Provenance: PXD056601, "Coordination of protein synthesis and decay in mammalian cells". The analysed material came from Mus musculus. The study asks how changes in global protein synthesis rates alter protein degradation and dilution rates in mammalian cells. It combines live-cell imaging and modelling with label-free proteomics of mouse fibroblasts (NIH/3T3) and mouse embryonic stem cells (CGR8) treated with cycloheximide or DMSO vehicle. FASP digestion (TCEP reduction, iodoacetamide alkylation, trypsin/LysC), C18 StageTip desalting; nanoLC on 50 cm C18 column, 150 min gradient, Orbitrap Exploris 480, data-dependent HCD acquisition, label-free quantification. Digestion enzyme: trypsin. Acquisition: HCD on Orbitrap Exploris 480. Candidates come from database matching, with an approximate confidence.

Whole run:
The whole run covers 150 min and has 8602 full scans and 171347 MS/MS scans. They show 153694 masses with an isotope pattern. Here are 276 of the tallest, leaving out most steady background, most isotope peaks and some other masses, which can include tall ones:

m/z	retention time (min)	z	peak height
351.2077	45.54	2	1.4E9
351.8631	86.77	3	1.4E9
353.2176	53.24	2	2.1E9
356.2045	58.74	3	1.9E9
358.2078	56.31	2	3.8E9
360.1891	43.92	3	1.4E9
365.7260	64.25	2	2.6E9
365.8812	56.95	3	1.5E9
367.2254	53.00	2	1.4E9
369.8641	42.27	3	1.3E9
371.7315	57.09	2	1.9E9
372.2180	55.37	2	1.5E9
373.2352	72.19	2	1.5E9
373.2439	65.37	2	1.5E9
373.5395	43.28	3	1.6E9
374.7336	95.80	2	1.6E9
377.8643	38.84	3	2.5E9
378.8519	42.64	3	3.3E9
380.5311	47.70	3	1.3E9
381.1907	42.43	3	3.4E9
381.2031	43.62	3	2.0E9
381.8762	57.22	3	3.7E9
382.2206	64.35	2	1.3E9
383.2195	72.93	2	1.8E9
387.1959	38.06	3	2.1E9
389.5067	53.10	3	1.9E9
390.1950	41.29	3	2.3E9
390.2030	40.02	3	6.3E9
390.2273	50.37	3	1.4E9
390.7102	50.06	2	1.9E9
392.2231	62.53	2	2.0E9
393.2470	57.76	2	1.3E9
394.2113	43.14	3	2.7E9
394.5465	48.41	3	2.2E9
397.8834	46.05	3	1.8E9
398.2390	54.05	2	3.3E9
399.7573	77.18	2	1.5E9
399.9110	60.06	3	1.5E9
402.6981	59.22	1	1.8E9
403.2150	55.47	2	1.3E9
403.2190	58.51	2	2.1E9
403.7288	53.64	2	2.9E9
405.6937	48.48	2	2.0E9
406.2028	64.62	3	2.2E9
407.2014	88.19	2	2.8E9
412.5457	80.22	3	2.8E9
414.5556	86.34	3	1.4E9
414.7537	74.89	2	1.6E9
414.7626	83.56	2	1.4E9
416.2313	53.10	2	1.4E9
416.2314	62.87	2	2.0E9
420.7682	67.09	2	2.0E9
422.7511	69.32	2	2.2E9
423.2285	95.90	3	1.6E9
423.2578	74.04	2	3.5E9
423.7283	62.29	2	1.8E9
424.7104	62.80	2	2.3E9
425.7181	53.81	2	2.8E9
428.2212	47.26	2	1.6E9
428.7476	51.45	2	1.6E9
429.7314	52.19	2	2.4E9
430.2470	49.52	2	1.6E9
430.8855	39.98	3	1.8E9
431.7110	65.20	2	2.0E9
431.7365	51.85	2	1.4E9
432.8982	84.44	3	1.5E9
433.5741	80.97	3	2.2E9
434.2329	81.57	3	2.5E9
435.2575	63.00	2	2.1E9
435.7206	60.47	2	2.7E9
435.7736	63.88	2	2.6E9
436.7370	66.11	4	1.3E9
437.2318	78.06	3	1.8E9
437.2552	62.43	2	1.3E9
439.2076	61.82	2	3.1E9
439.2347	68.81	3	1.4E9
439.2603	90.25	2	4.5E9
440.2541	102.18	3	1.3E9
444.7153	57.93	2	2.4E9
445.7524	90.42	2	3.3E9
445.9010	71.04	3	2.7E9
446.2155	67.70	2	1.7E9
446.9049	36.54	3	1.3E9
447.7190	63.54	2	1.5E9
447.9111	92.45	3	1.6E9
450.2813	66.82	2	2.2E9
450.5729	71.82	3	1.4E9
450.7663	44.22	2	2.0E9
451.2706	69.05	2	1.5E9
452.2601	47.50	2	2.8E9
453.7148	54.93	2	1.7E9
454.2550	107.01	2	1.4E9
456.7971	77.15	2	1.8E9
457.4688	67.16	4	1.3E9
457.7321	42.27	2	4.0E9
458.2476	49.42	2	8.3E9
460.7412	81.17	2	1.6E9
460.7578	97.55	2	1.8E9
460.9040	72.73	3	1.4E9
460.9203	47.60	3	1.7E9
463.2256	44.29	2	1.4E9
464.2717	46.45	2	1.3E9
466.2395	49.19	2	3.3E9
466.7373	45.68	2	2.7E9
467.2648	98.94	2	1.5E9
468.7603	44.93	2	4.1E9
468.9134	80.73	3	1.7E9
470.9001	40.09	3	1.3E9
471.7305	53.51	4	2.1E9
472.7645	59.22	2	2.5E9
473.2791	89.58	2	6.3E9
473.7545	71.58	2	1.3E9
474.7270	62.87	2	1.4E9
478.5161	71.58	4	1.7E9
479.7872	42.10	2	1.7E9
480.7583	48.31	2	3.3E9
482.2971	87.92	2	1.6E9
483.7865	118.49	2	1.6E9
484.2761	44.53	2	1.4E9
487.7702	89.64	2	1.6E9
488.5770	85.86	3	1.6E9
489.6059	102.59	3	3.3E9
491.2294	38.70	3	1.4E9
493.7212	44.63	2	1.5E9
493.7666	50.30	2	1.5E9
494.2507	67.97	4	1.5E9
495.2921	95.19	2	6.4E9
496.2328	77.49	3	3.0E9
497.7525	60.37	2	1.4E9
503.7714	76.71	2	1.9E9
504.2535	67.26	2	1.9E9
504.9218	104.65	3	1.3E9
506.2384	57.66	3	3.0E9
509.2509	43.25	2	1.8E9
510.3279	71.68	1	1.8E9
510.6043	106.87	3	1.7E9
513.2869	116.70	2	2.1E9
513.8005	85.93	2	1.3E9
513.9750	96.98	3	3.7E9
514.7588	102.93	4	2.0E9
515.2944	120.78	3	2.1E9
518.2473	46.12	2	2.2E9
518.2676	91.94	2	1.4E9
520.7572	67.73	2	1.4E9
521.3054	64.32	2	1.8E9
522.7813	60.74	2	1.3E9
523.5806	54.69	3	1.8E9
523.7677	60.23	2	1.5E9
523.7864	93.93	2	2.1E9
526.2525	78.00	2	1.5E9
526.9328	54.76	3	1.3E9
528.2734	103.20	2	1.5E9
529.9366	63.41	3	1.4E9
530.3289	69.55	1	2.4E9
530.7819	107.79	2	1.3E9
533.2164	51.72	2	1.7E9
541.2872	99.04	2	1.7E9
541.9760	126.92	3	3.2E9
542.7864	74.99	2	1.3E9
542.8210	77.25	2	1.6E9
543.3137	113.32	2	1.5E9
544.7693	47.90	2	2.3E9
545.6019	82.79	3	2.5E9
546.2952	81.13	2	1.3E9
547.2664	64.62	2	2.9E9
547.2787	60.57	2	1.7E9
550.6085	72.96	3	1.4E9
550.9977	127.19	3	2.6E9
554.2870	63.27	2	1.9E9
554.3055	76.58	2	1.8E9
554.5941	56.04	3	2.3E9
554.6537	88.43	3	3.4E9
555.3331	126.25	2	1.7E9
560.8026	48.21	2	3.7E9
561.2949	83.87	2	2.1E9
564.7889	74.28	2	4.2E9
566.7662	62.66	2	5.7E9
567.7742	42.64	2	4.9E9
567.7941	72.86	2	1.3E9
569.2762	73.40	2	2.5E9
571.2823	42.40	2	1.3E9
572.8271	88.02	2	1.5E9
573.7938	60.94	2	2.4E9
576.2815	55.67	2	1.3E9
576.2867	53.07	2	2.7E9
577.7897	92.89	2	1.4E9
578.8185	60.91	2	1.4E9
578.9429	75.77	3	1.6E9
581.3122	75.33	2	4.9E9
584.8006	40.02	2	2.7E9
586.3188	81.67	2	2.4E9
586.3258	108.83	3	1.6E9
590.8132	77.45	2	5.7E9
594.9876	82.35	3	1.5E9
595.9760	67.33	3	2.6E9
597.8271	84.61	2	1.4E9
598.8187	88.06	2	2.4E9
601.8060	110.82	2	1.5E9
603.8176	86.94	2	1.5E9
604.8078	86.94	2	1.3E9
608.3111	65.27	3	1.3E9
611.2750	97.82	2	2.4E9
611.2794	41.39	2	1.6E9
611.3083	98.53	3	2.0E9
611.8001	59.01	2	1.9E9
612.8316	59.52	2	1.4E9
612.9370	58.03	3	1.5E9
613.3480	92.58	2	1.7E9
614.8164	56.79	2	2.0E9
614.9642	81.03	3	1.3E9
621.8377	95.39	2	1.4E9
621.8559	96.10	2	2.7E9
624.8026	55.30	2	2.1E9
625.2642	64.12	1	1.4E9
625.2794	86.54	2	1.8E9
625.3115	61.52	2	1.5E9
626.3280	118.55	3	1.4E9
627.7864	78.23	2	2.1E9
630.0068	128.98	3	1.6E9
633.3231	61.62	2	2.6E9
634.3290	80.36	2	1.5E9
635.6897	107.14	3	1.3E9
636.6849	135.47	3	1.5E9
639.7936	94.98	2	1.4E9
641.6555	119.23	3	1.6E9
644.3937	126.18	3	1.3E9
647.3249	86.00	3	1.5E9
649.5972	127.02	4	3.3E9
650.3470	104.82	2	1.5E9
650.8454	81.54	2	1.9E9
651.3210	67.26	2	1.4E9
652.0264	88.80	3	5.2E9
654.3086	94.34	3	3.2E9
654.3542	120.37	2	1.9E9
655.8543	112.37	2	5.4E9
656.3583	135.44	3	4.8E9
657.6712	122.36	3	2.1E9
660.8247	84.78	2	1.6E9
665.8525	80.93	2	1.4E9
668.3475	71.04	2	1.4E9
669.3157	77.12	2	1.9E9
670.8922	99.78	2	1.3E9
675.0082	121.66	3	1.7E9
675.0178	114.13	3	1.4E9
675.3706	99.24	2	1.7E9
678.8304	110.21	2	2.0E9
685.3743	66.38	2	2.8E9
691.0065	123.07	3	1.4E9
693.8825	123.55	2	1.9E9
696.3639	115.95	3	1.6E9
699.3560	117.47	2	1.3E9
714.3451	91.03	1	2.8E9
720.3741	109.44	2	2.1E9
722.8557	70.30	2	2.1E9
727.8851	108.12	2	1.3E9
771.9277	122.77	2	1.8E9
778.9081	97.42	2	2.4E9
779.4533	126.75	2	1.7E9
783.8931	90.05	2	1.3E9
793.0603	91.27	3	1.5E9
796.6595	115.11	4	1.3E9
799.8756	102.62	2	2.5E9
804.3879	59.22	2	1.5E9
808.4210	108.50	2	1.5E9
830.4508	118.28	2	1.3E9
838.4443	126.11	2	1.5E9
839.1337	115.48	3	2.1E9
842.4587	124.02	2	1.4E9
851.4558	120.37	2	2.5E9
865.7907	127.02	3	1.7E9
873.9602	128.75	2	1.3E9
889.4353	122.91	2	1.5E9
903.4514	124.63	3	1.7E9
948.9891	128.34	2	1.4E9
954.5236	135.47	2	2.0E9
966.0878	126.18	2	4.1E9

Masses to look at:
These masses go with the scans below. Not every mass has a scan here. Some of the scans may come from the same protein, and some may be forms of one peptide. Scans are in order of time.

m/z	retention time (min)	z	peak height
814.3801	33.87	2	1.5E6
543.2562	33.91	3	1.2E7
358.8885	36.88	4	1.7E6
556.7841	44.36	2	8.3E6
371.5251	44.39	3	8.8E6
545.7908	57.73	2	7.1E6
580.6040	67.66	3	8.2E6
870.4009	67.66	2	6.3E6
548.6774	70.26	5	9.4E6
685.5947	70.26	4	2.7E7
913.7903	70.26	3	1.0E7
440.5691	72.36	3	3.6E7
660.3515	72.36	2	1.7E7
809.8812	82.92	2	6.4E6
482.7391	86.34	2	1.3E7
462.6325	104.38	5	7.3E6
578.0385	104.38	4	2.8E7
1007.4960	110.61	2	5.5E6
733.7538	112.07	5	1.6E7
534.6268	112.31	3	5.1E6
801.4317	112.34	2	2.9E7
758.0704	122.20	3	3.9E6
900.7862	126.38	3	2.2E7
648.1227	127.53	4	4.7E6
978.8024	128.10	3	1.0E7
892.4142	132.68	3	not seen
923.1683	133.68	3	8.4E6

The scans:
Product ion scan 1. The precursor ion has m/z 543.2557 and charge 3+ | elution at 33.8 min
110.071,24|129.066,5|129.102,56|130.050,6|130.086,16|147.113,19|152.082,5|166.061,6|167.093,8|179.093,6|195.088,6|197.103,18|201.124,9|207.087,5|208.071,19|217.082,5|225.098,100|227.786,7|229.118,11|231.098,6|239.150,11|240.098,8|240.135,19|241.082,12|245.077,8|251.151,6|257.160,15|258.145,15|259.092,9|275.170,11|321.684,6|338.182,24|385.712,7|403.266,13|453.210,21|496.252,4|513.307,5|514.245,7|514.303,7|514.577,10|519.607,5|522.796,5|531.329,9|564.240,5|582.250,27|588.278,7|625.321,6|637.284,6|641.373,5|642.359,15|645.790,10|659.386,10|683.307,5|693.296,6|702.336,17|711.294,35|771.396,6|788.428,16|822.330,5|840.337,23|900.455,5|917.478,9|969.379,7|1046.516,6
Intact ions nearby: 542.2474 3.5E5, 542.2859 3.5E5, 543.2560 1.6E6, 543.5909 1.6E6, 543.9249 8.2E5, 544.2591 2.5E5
Likeliest peptide: SHLDEEEEQQKQK
Assignment confidence: very high, 99%
Next best: nothing close
Peak assignments: imm. H = 110.071, y1-18 = 129.102, y1-17 = 130.086, y1 = 147.113, a2 = 197.103, int(LD-28) = 201.124, b2-18 = 207.087, int(DE-28) = 217.082, b2 = 225.098, int(LD) = 229.118, int(EE-28) = 231.098, int(EE-18) = 241.082, int(DE) = 245.077, int(HL) = 251.151, y2-18 = 257.160, y2-17 = 258.145, int(EE) = 259.092, y2 = 275.170, y5-17^2 = 321.684, b3 = 338.182, y6-18^2 = 385.712, y3 = 403.266, b4 = 453.210, y12^3 = 514.245, y4-17 = 514.303, y12^3+i = 514.577, y4 = 531.329, b5-18 = 564.240, b5 = 582.250, y9^2 = 588.278, y10-17^2 = 637.284, y5-17 = 642.359, y10^2 = 645.790, y5 = 659.386, y11^2 = 702.336, b6 = 711.294, y6-17 = 771.396, y6 = 788.428, b7-18 = 822.330, b7 = 840.337, y7-17 = 900.455, y7 = 917.478, b8 = 969.379, y8 = 1046.516

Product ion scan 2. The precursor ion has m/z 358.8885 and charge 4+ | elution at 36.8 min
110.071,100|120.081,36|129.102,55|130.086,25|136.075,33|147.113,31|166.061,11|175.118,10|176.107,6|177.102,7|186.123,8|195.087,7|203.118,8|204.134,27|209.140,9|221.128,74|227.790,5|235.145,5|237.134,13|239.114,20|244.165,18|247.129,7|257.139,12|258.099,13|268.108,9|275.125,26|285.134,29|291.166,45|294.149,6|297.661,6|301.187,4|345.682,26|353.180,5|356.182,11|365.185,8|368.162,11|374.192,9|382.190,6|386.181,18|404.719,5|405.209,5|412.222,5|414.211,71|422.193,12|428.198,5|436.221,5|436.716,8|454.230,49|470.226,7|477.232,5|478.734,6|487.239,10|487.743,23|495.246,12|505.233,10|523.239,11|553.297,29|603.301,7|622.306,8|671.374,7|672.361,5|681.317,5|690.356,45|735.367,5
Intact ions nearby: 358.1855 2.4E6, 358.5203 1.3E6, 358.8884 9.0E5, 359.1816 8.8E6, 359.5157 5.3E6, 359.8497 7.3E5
Likeliest peptide: no reliable match
Seems to contain ions of: TFHHVYSGK [z=3] - y1 = 147.113, y2 = 204.134, y3 = 291.166, b3 = 386.181, y4 = 454.230, b4 = 523.239, y5 = 553.297, b5 = 622.306, y6 = 690.356

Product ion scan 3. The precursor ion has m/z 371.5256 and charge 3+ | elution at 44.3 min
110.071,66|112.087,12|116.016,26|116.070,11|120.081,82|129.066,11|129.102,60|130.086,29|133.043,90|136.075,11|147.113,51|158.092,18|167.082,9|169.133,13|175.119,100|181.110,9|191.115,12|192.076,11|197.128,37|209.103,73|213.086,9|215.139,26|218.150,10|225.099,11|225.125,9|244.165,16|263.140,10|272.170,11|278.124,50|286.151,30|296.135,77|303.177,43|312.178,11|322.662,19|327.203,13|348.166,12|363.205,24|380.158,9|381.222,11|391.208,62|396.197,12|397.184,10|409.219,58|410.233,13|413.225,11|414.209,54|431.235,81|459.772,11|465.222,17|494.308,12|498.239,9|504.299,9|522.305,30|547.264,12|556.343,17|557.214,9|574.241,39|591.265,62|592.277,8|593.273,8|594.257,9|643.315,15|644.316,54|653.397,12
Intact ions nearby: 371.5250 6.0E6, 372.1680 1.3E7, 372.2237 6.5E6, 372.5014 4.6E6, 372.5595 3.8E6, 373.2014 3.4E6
Likeliest peptide: AHSLLC[+57.0215]QQR
Assignment confidence: very high, 99%
Next best: nothing close
Peak assignments: imm. H = 110.071, imm. R-17 = 112.087, imm. C(cam) = 133.043, y1-17 = 158.092, y1 = 175.119, a2 = 181.110, b2 = 209.103, int(HS) = 225.099, b3-18 = 278.124, y2-17 = 286.151, b3 = 296.135, y2 = 303.177, a4 = 381.222, b4-18 = 391.208, b7-17^2 = 397.184, b4 = 409.219, y3-18 = 413.225, y3-17 = 414.209, y3 = 431.235, a5 = 494.308, b5 = 522.305, y4-17 = 574.241, y4 = 591.265

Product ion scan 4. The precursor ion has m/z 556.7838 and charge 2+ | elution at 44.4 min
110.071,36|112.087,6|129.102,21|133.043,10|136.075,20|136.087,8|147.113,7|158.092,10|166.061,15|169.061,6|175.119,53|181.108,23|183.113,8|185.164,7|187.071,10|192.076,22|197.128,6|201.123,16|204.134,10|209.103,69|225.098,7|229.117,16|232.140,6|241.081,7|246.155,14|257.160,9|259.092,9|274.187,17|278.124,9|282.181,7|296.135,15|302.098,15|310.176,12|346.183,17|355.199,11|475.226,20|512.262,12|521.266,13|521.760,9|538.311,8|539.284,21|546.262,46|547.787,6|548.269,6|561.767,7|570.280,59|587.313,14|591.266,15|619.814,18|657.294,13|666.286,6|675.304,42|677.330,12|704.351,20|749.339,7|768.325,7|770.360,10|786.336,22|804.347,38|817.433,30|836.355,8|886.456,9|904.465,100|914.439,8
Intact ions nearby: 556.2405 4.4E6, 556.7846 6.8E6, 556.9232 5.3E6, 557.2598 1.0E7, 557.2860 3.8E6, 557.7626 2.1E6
Same neutral mass as scan 3, at another charge and at about the same time. Recurring here: that scan's b2, b3, y1 and y4.
Likeliest peptide: AHSLLC[+57.0215]QQR
Assignment confidence: very high, 99%
Next best: nothing close
Peak assignments: imm. H = 110.071, imm. R-17 = 112.087, imm. C(cam) = 133.043, y1-17 = 158.092, y1 = 175.119, a2 = 181.108, b2 = 209.103, b3-18 = 278.124, b3 = 296.135, y8-18^2 = 512.262, y8^2 = 521.266, prec-17^2 = 548.269, y4 = 591.266, y5 = 704.351, y6 = 817.433, y7-18 = 886.456, y7 = 904.465

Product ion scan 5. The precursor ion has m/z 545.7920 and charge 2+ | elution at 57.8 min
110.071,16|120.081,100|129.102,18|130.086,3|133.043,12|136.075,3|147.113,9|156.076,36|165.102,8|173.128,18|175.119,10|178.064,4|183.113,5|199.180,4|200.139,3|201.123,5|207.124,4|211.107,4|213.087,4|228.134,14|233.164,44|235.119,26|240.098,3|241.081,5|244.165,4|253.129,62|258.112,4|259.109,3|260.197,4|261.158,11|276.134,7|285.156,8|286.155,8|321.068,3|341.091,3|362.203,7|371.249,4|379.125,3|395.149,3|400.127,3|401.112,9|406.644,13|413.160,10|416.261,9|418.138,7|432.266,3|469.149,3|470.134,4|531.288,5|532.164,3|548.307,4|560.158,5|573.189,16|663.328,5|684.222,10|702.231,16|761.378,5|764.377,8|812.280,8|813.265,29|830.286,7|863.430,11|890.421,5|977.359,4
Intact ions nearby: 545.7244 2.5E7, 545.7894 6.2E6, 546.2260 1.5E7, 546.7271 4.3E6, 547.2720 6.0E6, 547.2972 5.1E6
Likeliest peptide: LNVTDSVTNK
Assignment confidence: high, 90%
Next best: nothing close
Peak assignments: y1-18 = 129.102, y1-17 = 130.086, y1 = 147.113, a2 = 200.139, b2-17 = 211.107, b2 = 228.134, y2 = 261.158, y3 = 362.203, y5 = 548.307, y6 = 663.328, y7 = 764.377

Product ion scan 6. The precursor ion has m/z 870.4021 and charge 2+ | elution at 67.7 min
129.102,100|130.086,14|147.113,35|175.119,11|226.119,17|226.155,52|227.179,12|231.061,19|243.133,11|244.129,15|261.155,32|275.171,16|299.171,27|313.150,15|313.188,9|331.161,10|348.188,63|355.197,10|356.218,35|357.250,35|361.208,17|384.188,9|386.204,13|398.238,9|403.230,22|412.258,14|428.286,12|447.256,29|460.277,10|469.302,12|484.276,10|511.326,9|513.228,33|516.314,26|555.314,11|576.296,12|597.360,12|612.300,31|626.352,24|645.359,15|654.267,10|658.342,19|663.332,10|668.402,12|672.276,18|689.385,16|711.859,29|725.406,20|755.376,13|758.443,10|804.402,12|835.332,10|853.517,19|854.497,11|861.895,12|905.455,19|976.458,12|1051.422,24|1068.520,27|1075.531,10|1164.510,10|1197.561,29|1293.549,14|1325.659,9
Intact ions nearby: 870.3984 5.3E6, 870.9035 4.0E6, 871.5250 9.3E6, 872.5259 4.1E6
Likeliest peptide: DDSPKEYTDLEVSNK
Assignment confidence: very high, 99%
Next best: nothing close
Peak assignments: y1-18 = 129.102, y1-17 = 130.086, y1 = 147.113, b2 = 231.061, y2-17 = 244.129, y2 = 261.155, int(SPK) = 313.188, y3-17 = 331.161, y3 = 348.188, int(PKE) = 355.197, y4 = 447.256, y5 = 576.296, b6-18 = 654.267, y11^2 = 663.332, y6 = 689.385, y12^2 = 711.859, y13^2 = 755.376, y7 = 804.402, prec-17^2 = 861.895, y8 = 905.455, b9 = 1051.422, y9 = 1068.520, b10 = 1164.510, y10 = 1197.561, b11 = 1293.549, y11 = 1325.659

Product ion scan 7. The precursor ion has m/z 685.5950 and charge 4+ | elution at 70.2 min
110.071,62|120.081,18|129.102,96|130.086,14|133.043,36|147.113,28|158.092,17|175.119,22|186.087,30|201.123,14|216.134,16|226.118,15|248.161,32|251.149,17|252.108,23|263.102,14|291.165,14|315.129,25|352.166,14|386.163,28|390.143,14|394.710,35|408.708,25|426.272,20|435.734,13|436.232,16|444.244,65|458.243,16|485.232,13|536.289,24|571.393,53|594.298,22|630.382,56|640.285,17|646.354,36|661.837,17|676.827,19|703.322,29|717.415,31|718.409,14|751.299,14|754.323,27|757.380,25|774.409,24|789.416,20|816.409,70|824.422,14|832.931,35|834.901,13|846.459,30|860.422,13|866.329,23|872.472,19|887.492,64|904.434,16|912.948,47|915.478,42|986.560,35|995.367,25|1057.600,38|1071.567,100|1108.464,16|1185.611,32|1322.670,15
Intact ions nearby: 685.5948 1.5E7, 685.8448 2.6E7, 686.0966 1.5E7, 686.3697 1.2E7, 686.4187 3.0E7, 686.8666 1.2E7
Likeliest peptide: SKDKEDLVC[+57.0215]SAALHNPQESPATLTK
Assignment confidence: very high, 99%
Next best: nothing close
Peak assignments: imm. H = 110.071, y1-18 = 129.102, y1-17 = 130.086, imm. C(cam) = 133.043, y1 = 147.113, b2 = 216.134, int(PQ) = 226.118, y2 = 248.161, int(LH) = 251.149, int(HN) = 252.108, b6^2 = 352.166, int(C[+57.0215]SAA) = 390.143, b7^2 = 408.708, int(ALHN) = 436.232, b8^2 = 458.243, y10^2 = 536.289, y6 = 630.382, y12^2 = 661.837, b6 = 703.322, y7 = 717.415, y15^2 = 789.416, b7 = 816.409, y16-17^2 = 824.422, y16^2 = 832.931, b15^2 = 834.901, y8 = 846.459, y17-17^2 = 904.434, y17^2 = 912.948, b8 = 915.478, y10 = 1071.567, y11 = 1185.611, y12 = 1322.670
Another precursor seems to contribute: NAEAVLQGQGLSGK [z=2] - b2 = 186.087, y3 = 291.165, b3 = 315.129, b5 = 485.232, y7 = 646.354, y8 = 774.409, y9 = 887.492, y10 = 986.560, y11 = 1057.600

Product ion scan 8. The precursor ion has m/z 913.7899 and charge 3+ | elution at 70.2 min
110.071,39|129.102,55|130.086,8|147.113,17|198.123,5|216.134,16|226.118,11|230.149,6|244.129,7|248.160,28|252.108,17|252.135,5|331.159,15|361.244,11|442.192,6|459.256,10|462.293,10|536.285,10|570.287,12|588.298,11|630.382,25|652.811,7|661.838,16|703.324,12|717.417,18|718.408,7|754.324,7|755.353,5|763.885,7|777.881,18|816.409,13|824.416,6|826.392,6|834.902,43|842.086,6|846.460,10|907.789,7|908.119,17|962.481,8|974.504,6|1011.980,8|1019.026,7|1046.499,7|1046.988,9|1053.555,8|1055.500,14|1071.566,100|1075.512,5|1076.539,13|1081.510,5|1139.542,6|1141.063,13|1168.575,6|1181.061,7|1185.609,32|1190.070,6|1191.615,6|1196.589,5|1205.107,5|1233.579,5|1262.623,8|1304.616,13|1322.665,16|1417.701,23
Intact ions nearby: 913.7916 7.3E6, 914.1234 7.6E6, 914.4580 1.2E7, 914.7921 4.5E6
The same neutral mass as scan 7, in a different charge state and at about the same time. The peaks in common include that scan's y6, y7, y8, y10, y10^2, y11, y12 and y12^2.
Likeliest peptide: SKDKEDLVC[+57.0215]SAALHNPQESPATLTK
Assignment confidence: very high, 99%
Next best: nothing close
Peak assignments: imm. H = 110.071, y1-18 = 129.102, y1-17 = 130.086, y1 = 147.113, b2-18 = 198.123, b2 = 216.134, int(PQ) = 226.118, y2-18 = 230.149, int(KD) = 244.129, y2 = 248.160, int(HN) = 252.108, b3 = 331.159, y3 = 361.244, int(PQES) = 442.192, b4 = 459.256, y4 = 462.293, y10^2 = 536.285, b5-18 = 570.287, b5 = 588.298, y6 = 630.382, b12^2 = 652.811, y12^2 = 661.838, b6 = 703.324, y7 = 717.417, b14^2 = 777.881, b7 = 816.409, y16-17^2 = 824.416, b15-17^2 = 826.392, b15^2 = 834.902, y23^3 = 842.086, y8 = 846.460, prec-18^3 = 907.789, prec-17^3 = 908.119, y18^2 = 962.481, b18^2 = 1011.980, y19^2 = 1019.026, b19-18^2 = 1046.499, b19-17^2 = 1046.988, y10-18 = 1053.555, b19^2 = 1055.500, y10 = 1071.566, b9 = 1075.512, y20^2 = 1076.539, b21^2 = 1139.542, y21^2 = 1141.063, y11-17 = 1168.575, b22-18^2 = 1181.061, y11 = 1185.609, b22^2 = 1190.070, y22-17^2 = 1196.589, y22^2 = 1205.107, b11 = 1233.579, y23^2 = 1262.623, b12 = 1304.616, y12 = 1322.665, b13 = 1417.701

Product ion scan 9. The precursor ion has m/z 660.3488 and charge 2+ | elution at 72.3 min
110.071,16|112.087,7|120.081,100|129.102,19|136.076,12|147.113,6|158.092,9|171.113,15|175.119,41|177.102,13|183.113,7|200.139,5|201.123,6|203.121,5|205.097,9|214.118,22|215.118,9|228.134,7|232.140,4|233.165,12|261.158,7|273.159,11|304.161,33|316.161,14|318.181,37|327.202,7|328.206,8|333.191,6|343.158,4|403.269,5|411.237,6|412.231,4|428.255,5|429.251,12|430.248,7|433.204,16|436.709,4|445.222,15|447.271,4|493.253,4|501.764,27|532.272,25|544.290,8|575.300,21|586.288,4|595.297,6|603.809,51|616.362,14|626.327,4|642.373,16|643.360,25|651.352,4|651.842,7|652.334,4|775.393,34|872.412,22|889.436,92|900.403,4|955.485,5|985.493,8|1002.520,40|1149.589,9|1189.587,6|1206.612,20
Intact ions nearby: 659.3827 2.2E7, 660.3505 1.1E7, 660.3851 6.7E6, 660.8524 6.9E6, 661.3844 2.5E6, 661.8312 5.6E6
Likeliest peptide: IGFLNDKVEER
Assignment confidence: very high, 99%
Next best: nothing close
Peak assignments: imm. R-17 = 112.087, imm. F = 120.081, y1-17 = 158.092, b2 = 171.113, y1 = 175.119, int(GF-28) = 177.102, int(LN-28) = 200.139, int(GF) = 205.097, int(LN) = 228.134, int(FL-28) = 233.165, int(FL) = 261.158, y2 = 304.161, b3 = 318.181, int(LND) = 343.158, y3 = 433.204, y7-17^2 = 436.709, y7^2 = 445.222, y8-17^2 = 493.253, y8^2 = 501.764, y4 = 532.272, y9^2 = 575.300, y10-17^2 = 595.297, y10^2 = 603.809, prec-18^2 = 651.352, prec-17^2 = 651.842, y6 = 775.393, y7-17 = 872.412, y7 = 889.436, y8-17 = 985.493, y8 = 1002.520, y9 = 1149.589, y10-17 = 1189.587, y10 = 1206.612

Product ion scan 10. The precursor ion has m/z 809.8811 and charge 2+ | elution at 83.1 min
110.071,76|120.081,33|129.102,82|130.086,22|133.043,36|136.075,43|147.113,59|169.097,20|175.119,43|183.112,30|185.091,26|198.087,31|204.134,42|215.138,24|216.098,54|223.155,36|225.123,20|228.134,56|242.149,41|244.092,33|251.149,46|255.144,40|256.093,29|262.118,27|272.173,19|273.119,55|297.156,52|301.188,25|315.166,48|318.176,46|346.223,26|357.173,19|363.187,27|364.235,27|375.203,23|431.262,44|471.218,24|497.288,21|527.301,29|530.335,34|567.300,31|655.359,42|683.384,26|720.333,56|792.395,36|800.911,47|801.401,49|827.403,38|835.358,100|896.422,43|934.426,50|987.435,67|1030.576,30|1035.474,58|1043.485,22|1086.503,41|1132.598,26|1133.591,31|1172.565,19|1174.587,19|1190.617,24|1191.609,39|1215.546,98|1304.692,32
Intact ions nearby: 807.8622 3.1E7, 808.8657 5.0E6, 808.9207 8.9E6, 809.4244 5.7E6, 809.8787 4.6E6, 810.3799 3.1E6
Likeliest peptide: HILYQGDC[+57.0215]VELQGS
Assignment confidence: very high, 99%
Next best: nothing close
Peak assignments: imm. H = 110.071, imm. C(cam) = 133.043, imm. Y = 136.075, a2 = 223.155, b2 = 251.149, y3-18 = 273.119, b3-18 = 346.223, b3 = 364.235, b4 = 527.301, b5 = 655.359, b12-17^2 = 720.333, b7 = 827.403, b8 = 987.435, b9 = 1086.503, b10 = 1215.546

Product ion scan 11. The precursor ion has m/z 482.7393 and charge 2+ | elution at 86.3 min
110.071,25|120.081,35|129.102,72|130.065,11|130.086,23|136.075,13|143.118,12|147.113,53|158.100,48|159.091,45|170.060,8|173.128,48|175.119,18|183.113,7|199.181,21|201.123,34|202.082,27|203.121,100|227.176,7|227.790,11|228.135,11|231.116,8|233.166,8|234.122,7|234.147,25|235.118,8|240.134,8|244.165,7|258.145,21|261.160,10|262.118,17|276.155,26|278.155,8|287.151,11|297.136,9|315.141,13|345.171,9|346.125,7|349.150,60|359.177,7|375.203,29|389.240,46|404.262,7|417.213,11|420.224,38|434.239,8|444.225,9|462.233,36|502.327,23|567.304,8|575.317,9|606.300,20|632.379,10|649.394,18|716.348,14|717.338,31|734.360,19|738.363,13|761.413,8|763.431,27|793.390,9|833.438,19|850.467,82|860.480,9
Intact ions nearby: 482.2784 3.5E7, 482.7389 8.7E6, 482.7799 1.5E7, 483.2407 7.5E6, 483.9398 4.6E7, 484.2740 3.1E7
Likeliest peptide: MVQWWSK
Assignment confidence: very high, 99%
Next best: nothing close
Peak assignments: y1-18 = 129.102, y1-17 = 130.086, y1 = 147.113, imm. W = 159.091, a2 = 203.121, b2 = 231.116, y2 = 234.147, b3 = 359.177, y6^2 = 417.213, y3 = 420.224, y4 = 606.300, y5-18 = 716.348, y5-17 = 717.338, y5 = 734.360, y6 = 833.438

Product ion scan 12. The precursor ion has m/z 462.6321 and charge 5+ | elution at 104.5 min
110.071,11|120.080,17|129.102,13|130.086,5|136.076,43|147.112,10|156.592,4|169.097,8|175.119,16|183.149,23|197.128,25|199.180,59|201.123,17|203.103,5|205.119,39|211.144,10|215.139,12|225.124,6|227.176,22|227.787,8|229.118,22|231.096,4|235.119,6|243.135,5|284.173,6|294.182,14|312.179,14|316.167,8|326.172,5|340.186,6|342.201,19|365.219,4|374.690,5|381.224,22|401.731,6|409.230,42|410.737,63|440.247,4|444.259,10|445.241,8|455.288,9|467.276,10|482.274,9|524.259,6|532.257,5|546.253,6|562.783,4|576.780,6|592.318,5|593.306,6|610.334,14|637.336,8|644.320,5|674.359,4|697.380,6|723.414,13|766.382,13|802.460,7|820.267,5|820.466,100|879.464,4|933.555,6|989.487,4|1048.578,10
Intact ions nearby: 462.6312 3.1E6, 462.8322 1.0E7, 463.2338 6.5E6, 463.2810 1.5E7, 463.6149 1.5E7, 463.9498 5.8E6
Likeliest peptide: ELTELFHHYYPIEIDPHR
Assignment confidence: high, 90%
Next best: nothing close
Peak assignments: imm. H = 110.071, imm. F = 120.080, imm. Y = 136.076, y2^2 = 156.592, y1 = 175.119, y3^2 = 205.119, a2 = 215.139, b2-18 = 225.124, b2 = 243.135, y2 = 312.179, b3-18 = 326.172, int(PIE) = 340.186, y6-18^2 = 374.690, y3 = 409.230, y4 = 524.259, b9-18^2 = 576.780, y5 = 637.336, y6 = 766.382, y7 = 879.464, b8-18 = 989.487

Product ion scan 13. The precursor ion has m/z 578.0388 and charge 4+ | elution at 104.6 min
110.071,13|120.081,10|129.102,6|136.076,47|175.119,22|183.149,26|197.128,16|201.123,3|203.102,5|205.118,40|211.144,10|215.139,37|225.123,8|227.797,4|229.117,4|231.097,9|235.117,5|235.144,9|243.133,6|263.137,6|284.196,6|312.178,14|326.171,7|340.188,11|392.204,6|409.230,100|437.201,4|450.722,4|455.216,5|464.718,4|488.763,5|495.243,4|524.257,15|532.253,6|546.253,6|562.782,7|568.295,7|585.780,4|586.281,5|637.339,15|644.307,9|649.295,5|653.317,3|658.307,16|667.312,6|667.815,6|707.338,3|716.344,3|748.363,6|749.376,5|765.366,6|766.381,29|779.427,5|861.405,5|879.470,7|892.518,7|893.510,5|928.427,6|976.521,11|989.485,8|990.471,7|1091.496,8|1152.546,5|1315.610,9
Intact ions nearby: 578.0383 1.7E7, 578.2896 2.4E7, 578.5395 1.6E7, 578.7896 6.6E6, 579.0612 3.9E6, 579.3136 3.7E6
The same neutral mass as scan 12, in a different charge state and at about the same time. The peaks in common include scan 12's y1, y2, y3, y3^2, y4, y5, y6 and y7.
Likeliest peptide: ELTELFHHYYPIEIDPHR
Assignment confidence: very high, 99%
Next best: nothing close
Peak assignments: imm. H = 110.071, imm. F = 120.081, imm. Y = 136.076, y1 = 175.119, int(PI-28) = 183.149, int(ID-28) = 201.123, int(TE-28) = 203.102, y3^2 = 205.118, int(PI) = 211.144, a2 = 215.139, b2-18 = 225.123, int(ID) = 229.117, int(TE) = 231.097, int(PH) = 235.117, b2 = 243.133, y2 = 312.178, b3-18 = 326.171, int(PIE) = 340.188, y3-17 = 392.204, y3 = 409.230, b4-18 = 455.216, y8^2 = 488.763, b8-18^2 = 495.243, y4 = 524.257, b5-18 = 568.295, b9^2 = 585.780, b9^2+i = 586.281, y5 = 637.339, b10-18^2 = 658.307, b10^2 = 667.312, b10^2+i = 667.815, y6 = 766.381, y7 = 879.470, y8 = 976.521, b8-18 = 989.485, b16-18^2 = 990.471, b9-18 = 1152.546, b10-18 = 1315.610

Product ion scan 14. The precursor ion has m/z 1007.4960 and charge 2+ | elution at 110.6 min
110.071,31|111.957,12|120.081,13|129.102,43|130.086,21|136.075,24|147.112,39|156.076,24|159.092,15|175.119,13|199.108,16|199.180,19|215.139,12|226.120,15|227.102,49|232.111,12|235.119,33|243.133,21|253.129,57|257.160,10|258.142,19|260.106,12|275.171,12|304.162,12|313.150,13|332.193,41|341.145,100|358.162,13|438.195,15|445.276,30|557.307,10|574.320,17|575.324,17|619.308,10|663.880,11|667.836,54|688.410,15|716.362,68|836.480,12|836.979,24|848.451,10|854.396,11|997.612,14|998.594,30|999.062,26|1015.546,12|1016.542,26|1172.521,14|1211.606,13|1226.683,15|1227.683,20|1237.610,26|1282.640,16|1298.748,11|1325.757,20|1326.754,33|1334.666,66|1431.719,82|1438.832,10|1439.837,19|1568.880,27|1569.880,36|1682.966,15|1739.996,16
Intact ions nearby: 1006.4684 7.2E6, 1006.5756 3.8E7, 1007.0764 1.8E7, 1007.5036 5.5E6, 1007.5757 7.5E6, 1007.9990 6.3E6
Likeliest peptide: LEPENPPPYEEAMSVALK
Assignment confidence: high, 90%
Next best: nothing close
Peak assignments: y1-18 = 129.102, y1-17 = 130.086, imm. Y = 136.075, y1 = 147.112, a2 = 215.139, b2 = 243.133, int(SVA) = 258.142, int(PEN) = 341.145, int(PENP) = 438.195, y11^2 = 619.308, y12^2 = 667.836, y13^2 = 716.362, y8 = 848.451, y11 = 1237.610, y12 = 1334.666, y13 = 1431.719
Another precursor seems to contribute: IIDTSLTRDPLVIELGQK [z=2] - y2 = 275.171, y3 = 332.193, y4 = 445.276, y5 = 574.320, b9 = 1015.546

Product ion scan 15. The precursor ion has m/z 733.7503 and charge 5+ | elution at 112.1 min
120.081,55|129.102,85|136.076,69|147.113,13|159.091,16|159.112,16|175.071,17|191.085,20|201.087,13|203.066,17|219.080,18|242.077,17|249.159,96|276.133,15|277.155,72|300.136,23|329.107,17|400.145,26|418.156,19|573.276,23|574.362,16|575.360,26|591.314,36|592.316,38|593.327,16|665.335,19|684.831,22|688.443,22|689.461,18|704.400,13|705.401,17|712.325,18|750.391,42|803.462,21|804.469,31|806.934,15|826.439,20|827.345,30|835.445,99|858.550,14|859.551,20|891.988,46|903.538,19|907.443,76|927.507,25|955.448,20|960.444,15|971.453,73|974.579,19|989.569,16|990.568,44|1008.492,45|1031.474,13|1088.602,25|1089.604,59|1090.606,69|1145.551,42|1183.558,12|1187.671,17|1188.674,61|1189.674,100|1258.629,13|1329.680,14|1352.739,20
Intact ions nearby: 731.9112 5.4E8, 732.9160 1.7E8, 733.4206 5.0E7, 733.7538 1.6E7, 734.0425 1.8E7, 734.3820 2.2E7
Likeliest peptide: MSVVAPVR[+0.9840]EEYADFKPFEQAWEVKDTYEGSR
Assignment confidence: very low, 20%
Next best: MSVVAPVREEYADFKPFEQAWEVKDTYEGSR via the M+1 peak, very low, 15%
The 1 Da shift has two readings: isotope or deamidation.
Peak assignments, assuming the first: imm. F = 120.081, imm. Y = 136.076, imm. W = 159.091, a2 = 191.085, b2 = 219.080, b3-18 = 300.136, y6 = 712.325, y7 = 827.345, y8 = 955.448, y16^2 = 971.453, y10 = 1183.558

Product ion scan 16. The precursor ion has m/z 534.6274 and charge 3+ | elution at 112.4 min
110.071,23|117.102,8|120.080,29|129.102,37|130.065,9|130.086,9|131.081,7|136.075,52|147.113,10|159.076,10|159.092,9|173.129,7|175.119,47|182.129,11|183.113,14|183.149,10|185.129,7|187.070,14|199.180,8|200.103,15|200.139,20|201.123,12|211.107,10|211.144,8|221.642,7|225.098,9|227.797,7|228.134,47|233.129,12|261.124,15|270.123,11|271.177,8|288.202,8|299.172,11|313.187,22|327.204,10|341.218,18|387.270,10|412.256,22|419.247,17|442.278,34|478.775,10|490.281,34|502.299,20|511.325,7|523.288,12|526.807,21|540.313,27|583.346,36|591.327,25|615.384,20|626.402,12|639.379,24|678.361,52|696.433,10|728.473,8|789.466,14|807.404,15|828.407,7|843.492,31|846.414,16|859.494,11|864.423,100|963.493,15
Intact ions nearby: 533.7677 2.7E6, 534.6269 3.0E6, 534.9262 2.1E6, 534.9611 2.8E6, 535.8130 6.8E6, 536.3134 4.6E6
Likeliest peptide: VQIAQVVGESTAMLR
Assignment confidence: very high, 99%
Next best: nothing close
Peak assignments: int(GE-28) = 159.076, y1 = 175.119, int(IA) = 185.129, int(GE) = 187.070, int(AQ) = 200.103, a2 = 200.139, b2-17 = 211.107, b2 = 228.134, y2-17 = 271.177, y2 = 288.202, int(AQV) = 299.172, int(QIA) = 313.187, int(QVV) = 327.204, b3 = 341.218, b4 = 412.256, y3 = 419.247, y4 = 490.281, b5-17 = 523.288, b5 = 540.313, y5 = 591.327, b6 = 639.379, y6 = 678.361, y7 = 807.404, y8-18 = 846.414, y8 = 864.423, y9 = 963.493

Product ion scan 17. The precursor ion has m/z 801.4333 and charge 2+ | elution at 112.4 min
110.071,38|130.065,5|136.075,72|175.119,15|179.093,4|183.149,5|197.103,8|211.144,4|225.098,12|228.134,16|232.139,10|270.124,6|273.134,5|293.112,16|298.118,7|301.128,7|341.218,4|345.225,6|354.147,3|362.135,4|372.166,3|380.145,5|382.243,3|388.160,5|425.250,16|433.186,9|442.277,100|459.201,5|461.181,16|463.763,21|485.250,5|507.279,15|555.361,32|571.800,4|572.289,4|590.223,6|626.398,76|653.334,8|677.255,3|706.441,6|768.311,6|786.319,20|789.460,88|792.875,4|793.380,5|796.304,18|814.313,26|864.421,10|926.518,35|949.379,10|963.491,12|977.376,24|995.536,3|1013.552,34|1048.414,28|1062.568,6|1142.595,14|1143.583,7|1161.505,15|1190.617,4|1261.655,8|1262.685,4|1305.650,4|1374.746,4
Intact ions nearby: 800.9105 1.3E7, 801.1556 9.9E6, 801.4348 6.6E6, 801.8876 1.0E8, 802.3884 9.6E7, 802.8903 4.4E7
Same neutral mass as scan 16, at another charge and at about the same time. Recurring here: scan 16's b2, b3, y1, y8 and y9.
Likeliest peptide: VQIAQVVGESTAMLR
Assignment confidence: high, 90%
Next best: nothing close
Peak assignments: y1 = 175.119, b2 = 228.134, b3 = 341.218, y8 = 864.421, y9 = 963.491, y10 = 1062.568, y11 = 1190.617, y12 = 1261.655, y13 = 1374.746

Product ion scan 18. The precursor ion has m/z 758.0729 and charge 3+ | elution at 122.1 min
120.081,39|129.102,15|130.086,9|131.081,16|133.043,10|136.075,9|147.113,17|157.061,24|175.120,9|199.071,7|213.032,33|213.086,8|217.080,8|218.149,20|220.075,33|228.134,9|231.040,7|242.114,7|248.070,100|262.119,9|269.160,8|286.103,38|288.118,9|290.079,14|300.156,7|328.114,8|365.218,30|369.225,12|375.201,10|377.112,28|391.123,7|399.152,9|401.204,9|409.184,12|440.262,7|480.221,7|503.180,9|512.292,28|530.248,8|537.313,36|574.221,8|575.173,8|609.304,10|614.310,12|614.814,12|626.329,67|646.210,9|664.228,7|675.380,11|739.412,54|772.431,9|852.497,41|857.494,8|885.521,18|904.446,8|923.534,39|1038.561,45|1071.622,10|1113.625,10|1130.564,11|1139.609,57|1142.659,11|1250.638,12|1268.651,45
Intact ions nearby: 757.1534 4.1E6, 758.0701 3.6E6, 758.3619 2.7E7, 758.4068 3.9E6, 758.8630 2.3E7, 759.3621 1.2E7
Likeliest peptide: APVPPAAAPLLDFSSDSVPPAPR
Assignment confidence: moderate, 70%
Next best: nothing close
Peak assignments: imm. F = 120.081, y1 = 175.120, y5^2 = 269.160, b4 = 365.218, y4 = 440.262, y5 = 537.313, b8 = 675.380, b9 = 772.431, b10 = 885.521, b12 = 1113.625

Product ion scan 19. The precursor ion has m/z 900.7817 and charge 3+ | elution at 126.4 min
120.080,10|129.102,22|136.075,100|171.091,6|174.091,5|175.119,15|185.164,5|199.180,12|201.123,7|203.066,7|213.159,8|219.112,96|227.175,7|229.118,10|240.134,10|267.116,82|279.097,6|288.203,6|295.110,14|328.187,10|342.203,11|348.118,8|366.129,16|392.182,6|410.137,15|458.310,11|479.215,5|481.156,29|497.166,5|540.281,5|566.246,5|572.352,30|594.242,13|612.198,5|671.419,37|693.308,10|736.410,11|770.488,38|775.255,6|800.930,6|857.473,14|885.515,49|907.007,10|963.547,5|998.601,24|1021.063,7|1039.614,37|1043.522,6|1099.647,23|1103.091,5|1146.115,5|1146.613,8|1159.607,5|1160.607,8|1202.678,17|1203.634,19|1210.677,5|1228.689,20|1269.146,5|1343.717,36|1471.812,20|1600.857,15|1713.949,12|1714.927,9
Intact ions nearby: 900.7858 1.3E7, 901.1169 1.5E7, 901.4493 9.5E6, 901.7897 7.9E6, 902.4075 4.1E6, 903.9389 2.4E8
Likeliest peptide: YMDSYDIVLEKDETLDVVNGLLR
Assignment confidence: very high, 99%
Next best: nothing close
Peak assignments: imm. Y = 136.075, y1 = 175.119, int(IV-28) = 185.164, int(LL-28) = 199.180, int(DI-28) = 201.123, int(DS) = 203.066, int(IV) = 213.159, int(LL) = 227.175, int(DI) = 229.118, a2 = 267.116, int(YD) = 279.097, y2 = 288.203, b2 = 295.110, int(DIV) = 328.187, int(VLE) = 342.203, int(DSY-18) = 348.118, int(DSY) = 366.129, int(YDI) = 392.182, b3 = 410.137, y4 = 458.310, int(SYDI) = 479.215, int(DSYD) = 481.156, b4 = 497.166, y5 = 572.352, y6 = 671.419, y13^2 = 736.410, y7 = 770.488, b6 = 775.255, y14^2 = 800.930, y15^2 = 857.473, y8 = 885.515, y16^2 = 907.007, y17^2 = 963.547, y9 = 998.601, y18^2 = 1021.063, y10 = 1099.647, y20^2 = 1146.115, y20^2+i = 1146.613, y21^2 = 1203.634, y11-18 = 1210.677, y11 = 1228.689, y22^2 = 1269.146, y12 = 1343.717, y13 = 1471.812, y14 = 1600.857, y15 = 1713.949

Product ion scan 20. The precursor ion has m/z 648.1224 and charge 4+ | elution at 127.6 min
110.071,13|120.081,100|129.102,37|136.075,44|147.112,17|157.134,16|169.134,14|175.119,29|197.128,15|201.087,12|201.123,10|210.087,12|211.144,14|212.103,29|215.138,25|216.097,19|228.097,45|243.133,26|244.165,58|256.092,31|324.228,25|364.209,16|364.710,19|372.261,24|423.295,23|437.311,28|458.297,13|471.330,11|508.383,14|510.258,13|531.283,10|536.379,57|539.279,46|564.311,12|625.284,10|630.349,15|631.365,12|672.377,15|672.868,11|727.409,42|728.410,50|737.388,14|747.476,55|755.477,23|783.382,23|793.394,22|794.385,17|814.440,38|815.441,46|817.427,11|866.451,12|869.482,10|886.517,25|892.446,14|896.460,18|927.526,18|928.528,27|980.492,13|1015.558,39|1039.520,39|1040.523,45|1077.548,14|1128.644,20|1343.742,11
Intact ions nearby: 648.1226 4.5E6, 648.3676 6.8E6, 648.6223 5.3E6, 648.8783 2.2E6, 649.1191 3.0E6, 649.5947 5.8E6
Likeliest peptide: VPLLLPNVSALESQIEMGNIVKPK
Assignment confidence: very high, 99%
Next best: nothing close
Peak assignments: y1-18 = 129.102, y1 = 147.112, a2 = 169.134, b2 = 197.128, y2 = 244.165, int(PLL) = 324.228, y3 = 372.261, b4 = 423.295, int(PLLL) = 437.311, y4 = 471.330, a5 = 508.383, b5 = 536.379, y12^2 = 672.377, b7 = 747.476, y7 = 755.477, y8-17 = 869.482, y8 = 886.517, y9 = 1015.558, y10 = 1128.644, y12 = 1343.742

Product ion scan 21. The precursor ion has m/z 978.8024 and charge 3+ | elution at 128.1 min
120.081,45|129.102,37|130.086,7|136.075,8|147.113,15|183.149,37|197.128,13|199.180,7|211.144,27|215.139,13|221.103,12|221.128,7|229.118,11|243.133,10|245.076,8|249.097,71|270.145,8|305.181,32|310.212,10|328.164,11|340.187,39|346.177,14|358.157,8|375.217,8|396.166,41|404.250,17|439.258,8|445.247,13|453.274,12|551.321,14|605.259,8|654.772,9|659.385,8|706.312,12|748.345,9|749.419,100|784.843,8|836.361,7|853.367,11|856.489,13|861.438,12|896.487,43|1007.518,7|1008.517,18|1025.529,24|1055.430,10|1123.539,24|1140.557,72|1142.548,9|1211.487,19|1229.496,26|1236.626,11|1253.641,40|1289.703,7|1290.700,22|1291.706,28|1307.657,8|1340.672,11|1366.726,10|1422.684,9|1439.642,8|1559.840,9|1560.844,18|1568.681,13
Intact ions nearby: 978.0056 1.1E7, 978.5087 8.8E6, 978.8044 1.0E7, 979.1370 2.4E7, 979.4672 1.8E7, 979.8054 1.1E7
Likeliest peptide: MKESETFSDSSPIEIIDEFPTFVSAK
Assignment confidence: very high, 99%
Next best: nothing close
Peak assignments: imm. F = 120.081, y1-18 = 129.102, y1-17 = 130.086, y1 = 147.113, int(PI-28) = 183.149, int(PI) = 211.144, int(IE-28) = 215.139, int(ID) = 229.118, int(IE) = 243.133, int(DE) = 245.076, y3 = 305.181, int(FPT-18) = 328.164, int(PIE) = 340.187, int(FPT) = 346.177, y7^2 = 375.217, y4 = 404.250, int(PTFV) = 445.247, int(PIEI) = 453.274, y5 = 551.321, b5 = 605.259, b12-18^2 = 654.772, b6 = 706.312, y7 = 749.419, b14^2 = 784.843, b7 = 853.367, y8 = 896.487, y9-18 = 1007.518, y9 = 1025.529, b9 = 1055.430, y10-17 = 1123.539, y10 = 1140.557, b11-18 = 1211.487, b11 = 1229.496, y11-17 = 1236.626, y11 = 1253.641, y12 = 1366.726, b13 = 1439.642, b14 = 1568.681

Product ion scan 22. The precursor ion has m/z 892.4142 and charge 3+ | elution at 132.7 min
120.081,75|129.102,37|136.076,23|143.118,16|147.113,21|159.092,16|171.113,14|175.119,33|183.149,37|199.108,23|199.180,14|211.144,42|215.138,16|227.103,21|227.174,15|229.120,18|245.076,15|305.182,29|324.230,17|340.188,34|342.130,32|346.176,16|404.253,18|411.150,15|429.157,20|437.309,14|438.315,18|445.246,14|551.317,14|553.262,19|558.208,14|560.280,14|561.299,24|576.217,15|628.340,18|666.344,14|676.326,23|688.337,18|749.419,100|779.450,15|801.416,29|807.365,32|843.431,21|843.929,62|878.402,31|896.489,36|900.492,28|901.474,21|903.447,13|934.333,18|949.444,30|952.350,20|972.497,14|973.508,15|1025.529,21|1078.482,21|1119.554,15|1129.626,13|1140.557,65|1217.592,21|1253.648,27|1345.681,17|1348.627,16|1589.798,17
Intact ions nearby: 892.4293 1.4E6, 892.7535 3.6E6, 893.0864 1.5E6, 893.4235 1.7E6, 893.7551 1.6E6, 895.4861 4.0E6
Compared with scan 21, this peptide measures about 259.16 Da lighter. Shared peaks include that scan's y3, y4, y5, y7, y8, y9, y10 and y11.
Likeliest peptide: ESETFSDSSPIEIIDEFPTFVSAK
Assignment confidence: high, 90%
Next best: nothing close
Peak assignments: imm. F = 120.081, y1-18 = 129.102, y1 = 147.113, y3 = 305.182, int(PIE) = 340.188, int(FPT) = 346.176, y4 = 404.253, int(PTFV) = 445.246, y5 = 551.317, y7 = 749.419, y8 = 896.489, b9-18 = 952.350, y9 = 1025.529, y10 = 1140.557, y11 = 1253.648

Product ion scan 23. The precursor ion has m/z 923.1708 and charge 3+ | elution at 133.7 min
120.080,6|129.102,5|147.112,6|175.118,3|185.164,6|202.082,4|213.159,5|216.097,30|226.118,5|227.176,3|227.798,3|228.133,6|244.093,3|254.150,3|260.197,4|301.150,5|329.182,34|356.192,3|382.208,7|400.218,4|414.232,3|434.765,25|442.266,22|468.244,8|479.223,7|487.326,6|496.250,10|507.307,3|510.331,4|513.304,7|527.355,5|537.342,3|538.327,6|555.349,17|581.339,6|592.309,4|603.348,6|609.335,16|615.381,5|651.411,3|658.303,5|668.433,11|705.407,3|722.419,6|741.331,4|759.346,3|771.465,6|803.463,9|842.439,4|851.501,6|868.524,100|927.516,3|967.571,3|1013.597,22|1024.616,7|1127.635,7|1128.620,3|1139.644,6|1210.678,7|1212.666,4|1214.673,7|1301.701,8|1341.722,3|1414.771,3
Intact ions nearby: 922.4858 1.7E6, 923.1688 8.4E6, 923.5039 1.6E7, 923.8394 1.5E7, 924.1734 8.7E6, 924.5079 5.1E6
Likeliest peptide: TNIILLGDSIGDLTMADGVPGVQNILK
Assignment confidence: very high, 99%
Next best: nothing close
Peak assignments: y1-18 = 129.102, y1 = 147.112, b2 = 216.097, int(II) = 227.176, int(NI) = 228.133, int(ADG) = 244.093, int(GVP) = 254.150, y2 = 260.197, b3 = 329.182, int(QNI) = 356.192, int(PGVQ) = 382.208, y8^2 = 434.765, b4 = 442.266, y4 = 487.326, int(PGVQN) = 496.250, a5 = 527.355, b5-18 = 537.342, b5-17 = 538.327, b5 = 555.349, int(PGVQNI) = 609.335, y5 = 615.381, b6-17 = 651.411, b6 = 668.433, y7 = 771.465, y8-17 = 851.501, y8 = 868.524, b9 = 927.516, y10 = 1024.616, y11 = 1139.644, y12 = 1210.678, y13 = 1341.722

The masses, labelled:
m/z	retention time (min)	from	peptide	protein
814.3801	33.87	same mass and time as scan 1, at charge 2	SHLDEEEEQQKQK	Pdcl
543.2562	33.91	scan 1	SHLDEEEEQQKQK	Pdcl
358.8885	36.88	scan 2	not assigned	-
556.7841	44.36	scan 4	AHSLLC[+57.0215]QQR	Nt5c3b
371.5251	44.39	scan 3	AHSLLC[+57.0215]QQR	Nt5c3b
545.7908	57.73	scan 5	LNVTDSVTNK	Riok1
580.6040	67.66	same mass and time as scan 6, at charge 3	DDSPKEYTDLEVSNK	Rtn4
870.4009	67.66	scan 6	DDSPKEYTDLEVSNK	Rtn4
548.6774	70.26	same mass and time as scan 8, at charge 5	SKDKEDLVC[+57.0215]SAALHNPQESPATLTK	Rtn4
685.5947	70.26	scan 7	SKDKEDLVC[+57.0215]SAALHNPQESPATLTK	Rtn4
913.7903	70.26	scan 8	SKDKEDLVC[+57.0215]SAALHNPQESPATLTK	Rtn4
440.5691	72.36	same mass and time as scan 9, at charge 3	IGFLNDKVEER	Nt5c3b
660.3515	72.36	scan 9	IGFLNDKVEER	Nt5c3b
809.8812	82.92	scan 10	HILYQGDC[+57.0215]VELQGS	Nt5c3b
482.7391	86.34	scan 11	MVQWWSK	Nt5c3b
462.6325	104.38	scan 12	ELTELFHHYYPIEIDPHR	Nt5c3b
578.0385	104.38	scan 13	ELTELFHHYYPIEIDPHR	Nt5c3b
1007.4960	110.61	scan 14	LEPENPPPYEEAMSVALK	Rtn4
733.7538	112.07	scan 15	MSVVAPVR[+0.9840]EEYADFKPFEQAWEVKDTYEGSR (only a guess)	Rtn4, if the peptide is right
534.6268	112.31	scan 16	VQIAQVVGESTAMLR	Nt5c3b
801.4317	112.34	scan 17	VQIAQVVGESTAMLR	Nt5c3b
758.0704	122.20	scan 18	APVPPAAAPLLDFSSDSVPPAPR (uncertain)	Rtn4, if the peptide is right
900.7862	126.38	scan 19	YMDSYDIVLEKDETLDVVNGLLR	Nt5c3b
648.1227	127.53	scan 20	VPLLLPNVSALESQIEMGNIVKPK	Rtn4
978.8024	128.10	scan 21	MKESETFSDSSPIEIIDEFPTFVSAK	Rtn4
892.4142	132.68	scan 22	ESETFSDSSPIEIIDEFPTFVSAK	Rtn4
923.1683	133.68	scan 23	TNIILLGDSIGDLTMADGVPGVQNILK	Nt5c3b

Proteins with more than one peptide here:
- Scans 3, 4, 9, 10, 11, 12, 13, 16, 17, 19 and 23: 8 peptides of 7-methylguanosine phosphate-specific 5'-nucleotidase (Nt5c3b, Q3UFY7). These scans cover residues 76-93, 102-117, 121-135, 223-260 and 264-300 of its 300 residues.
- Scans 6, 7, 8, 14, 20, 21 and 22: 6 peptides of Reticulon-4 (Rtn4, Q99P72). These scans cover residues 311-335, 630-647, 829-869 and 918-941 of its 1162 residues. Scans 15 and 18 may belong here too.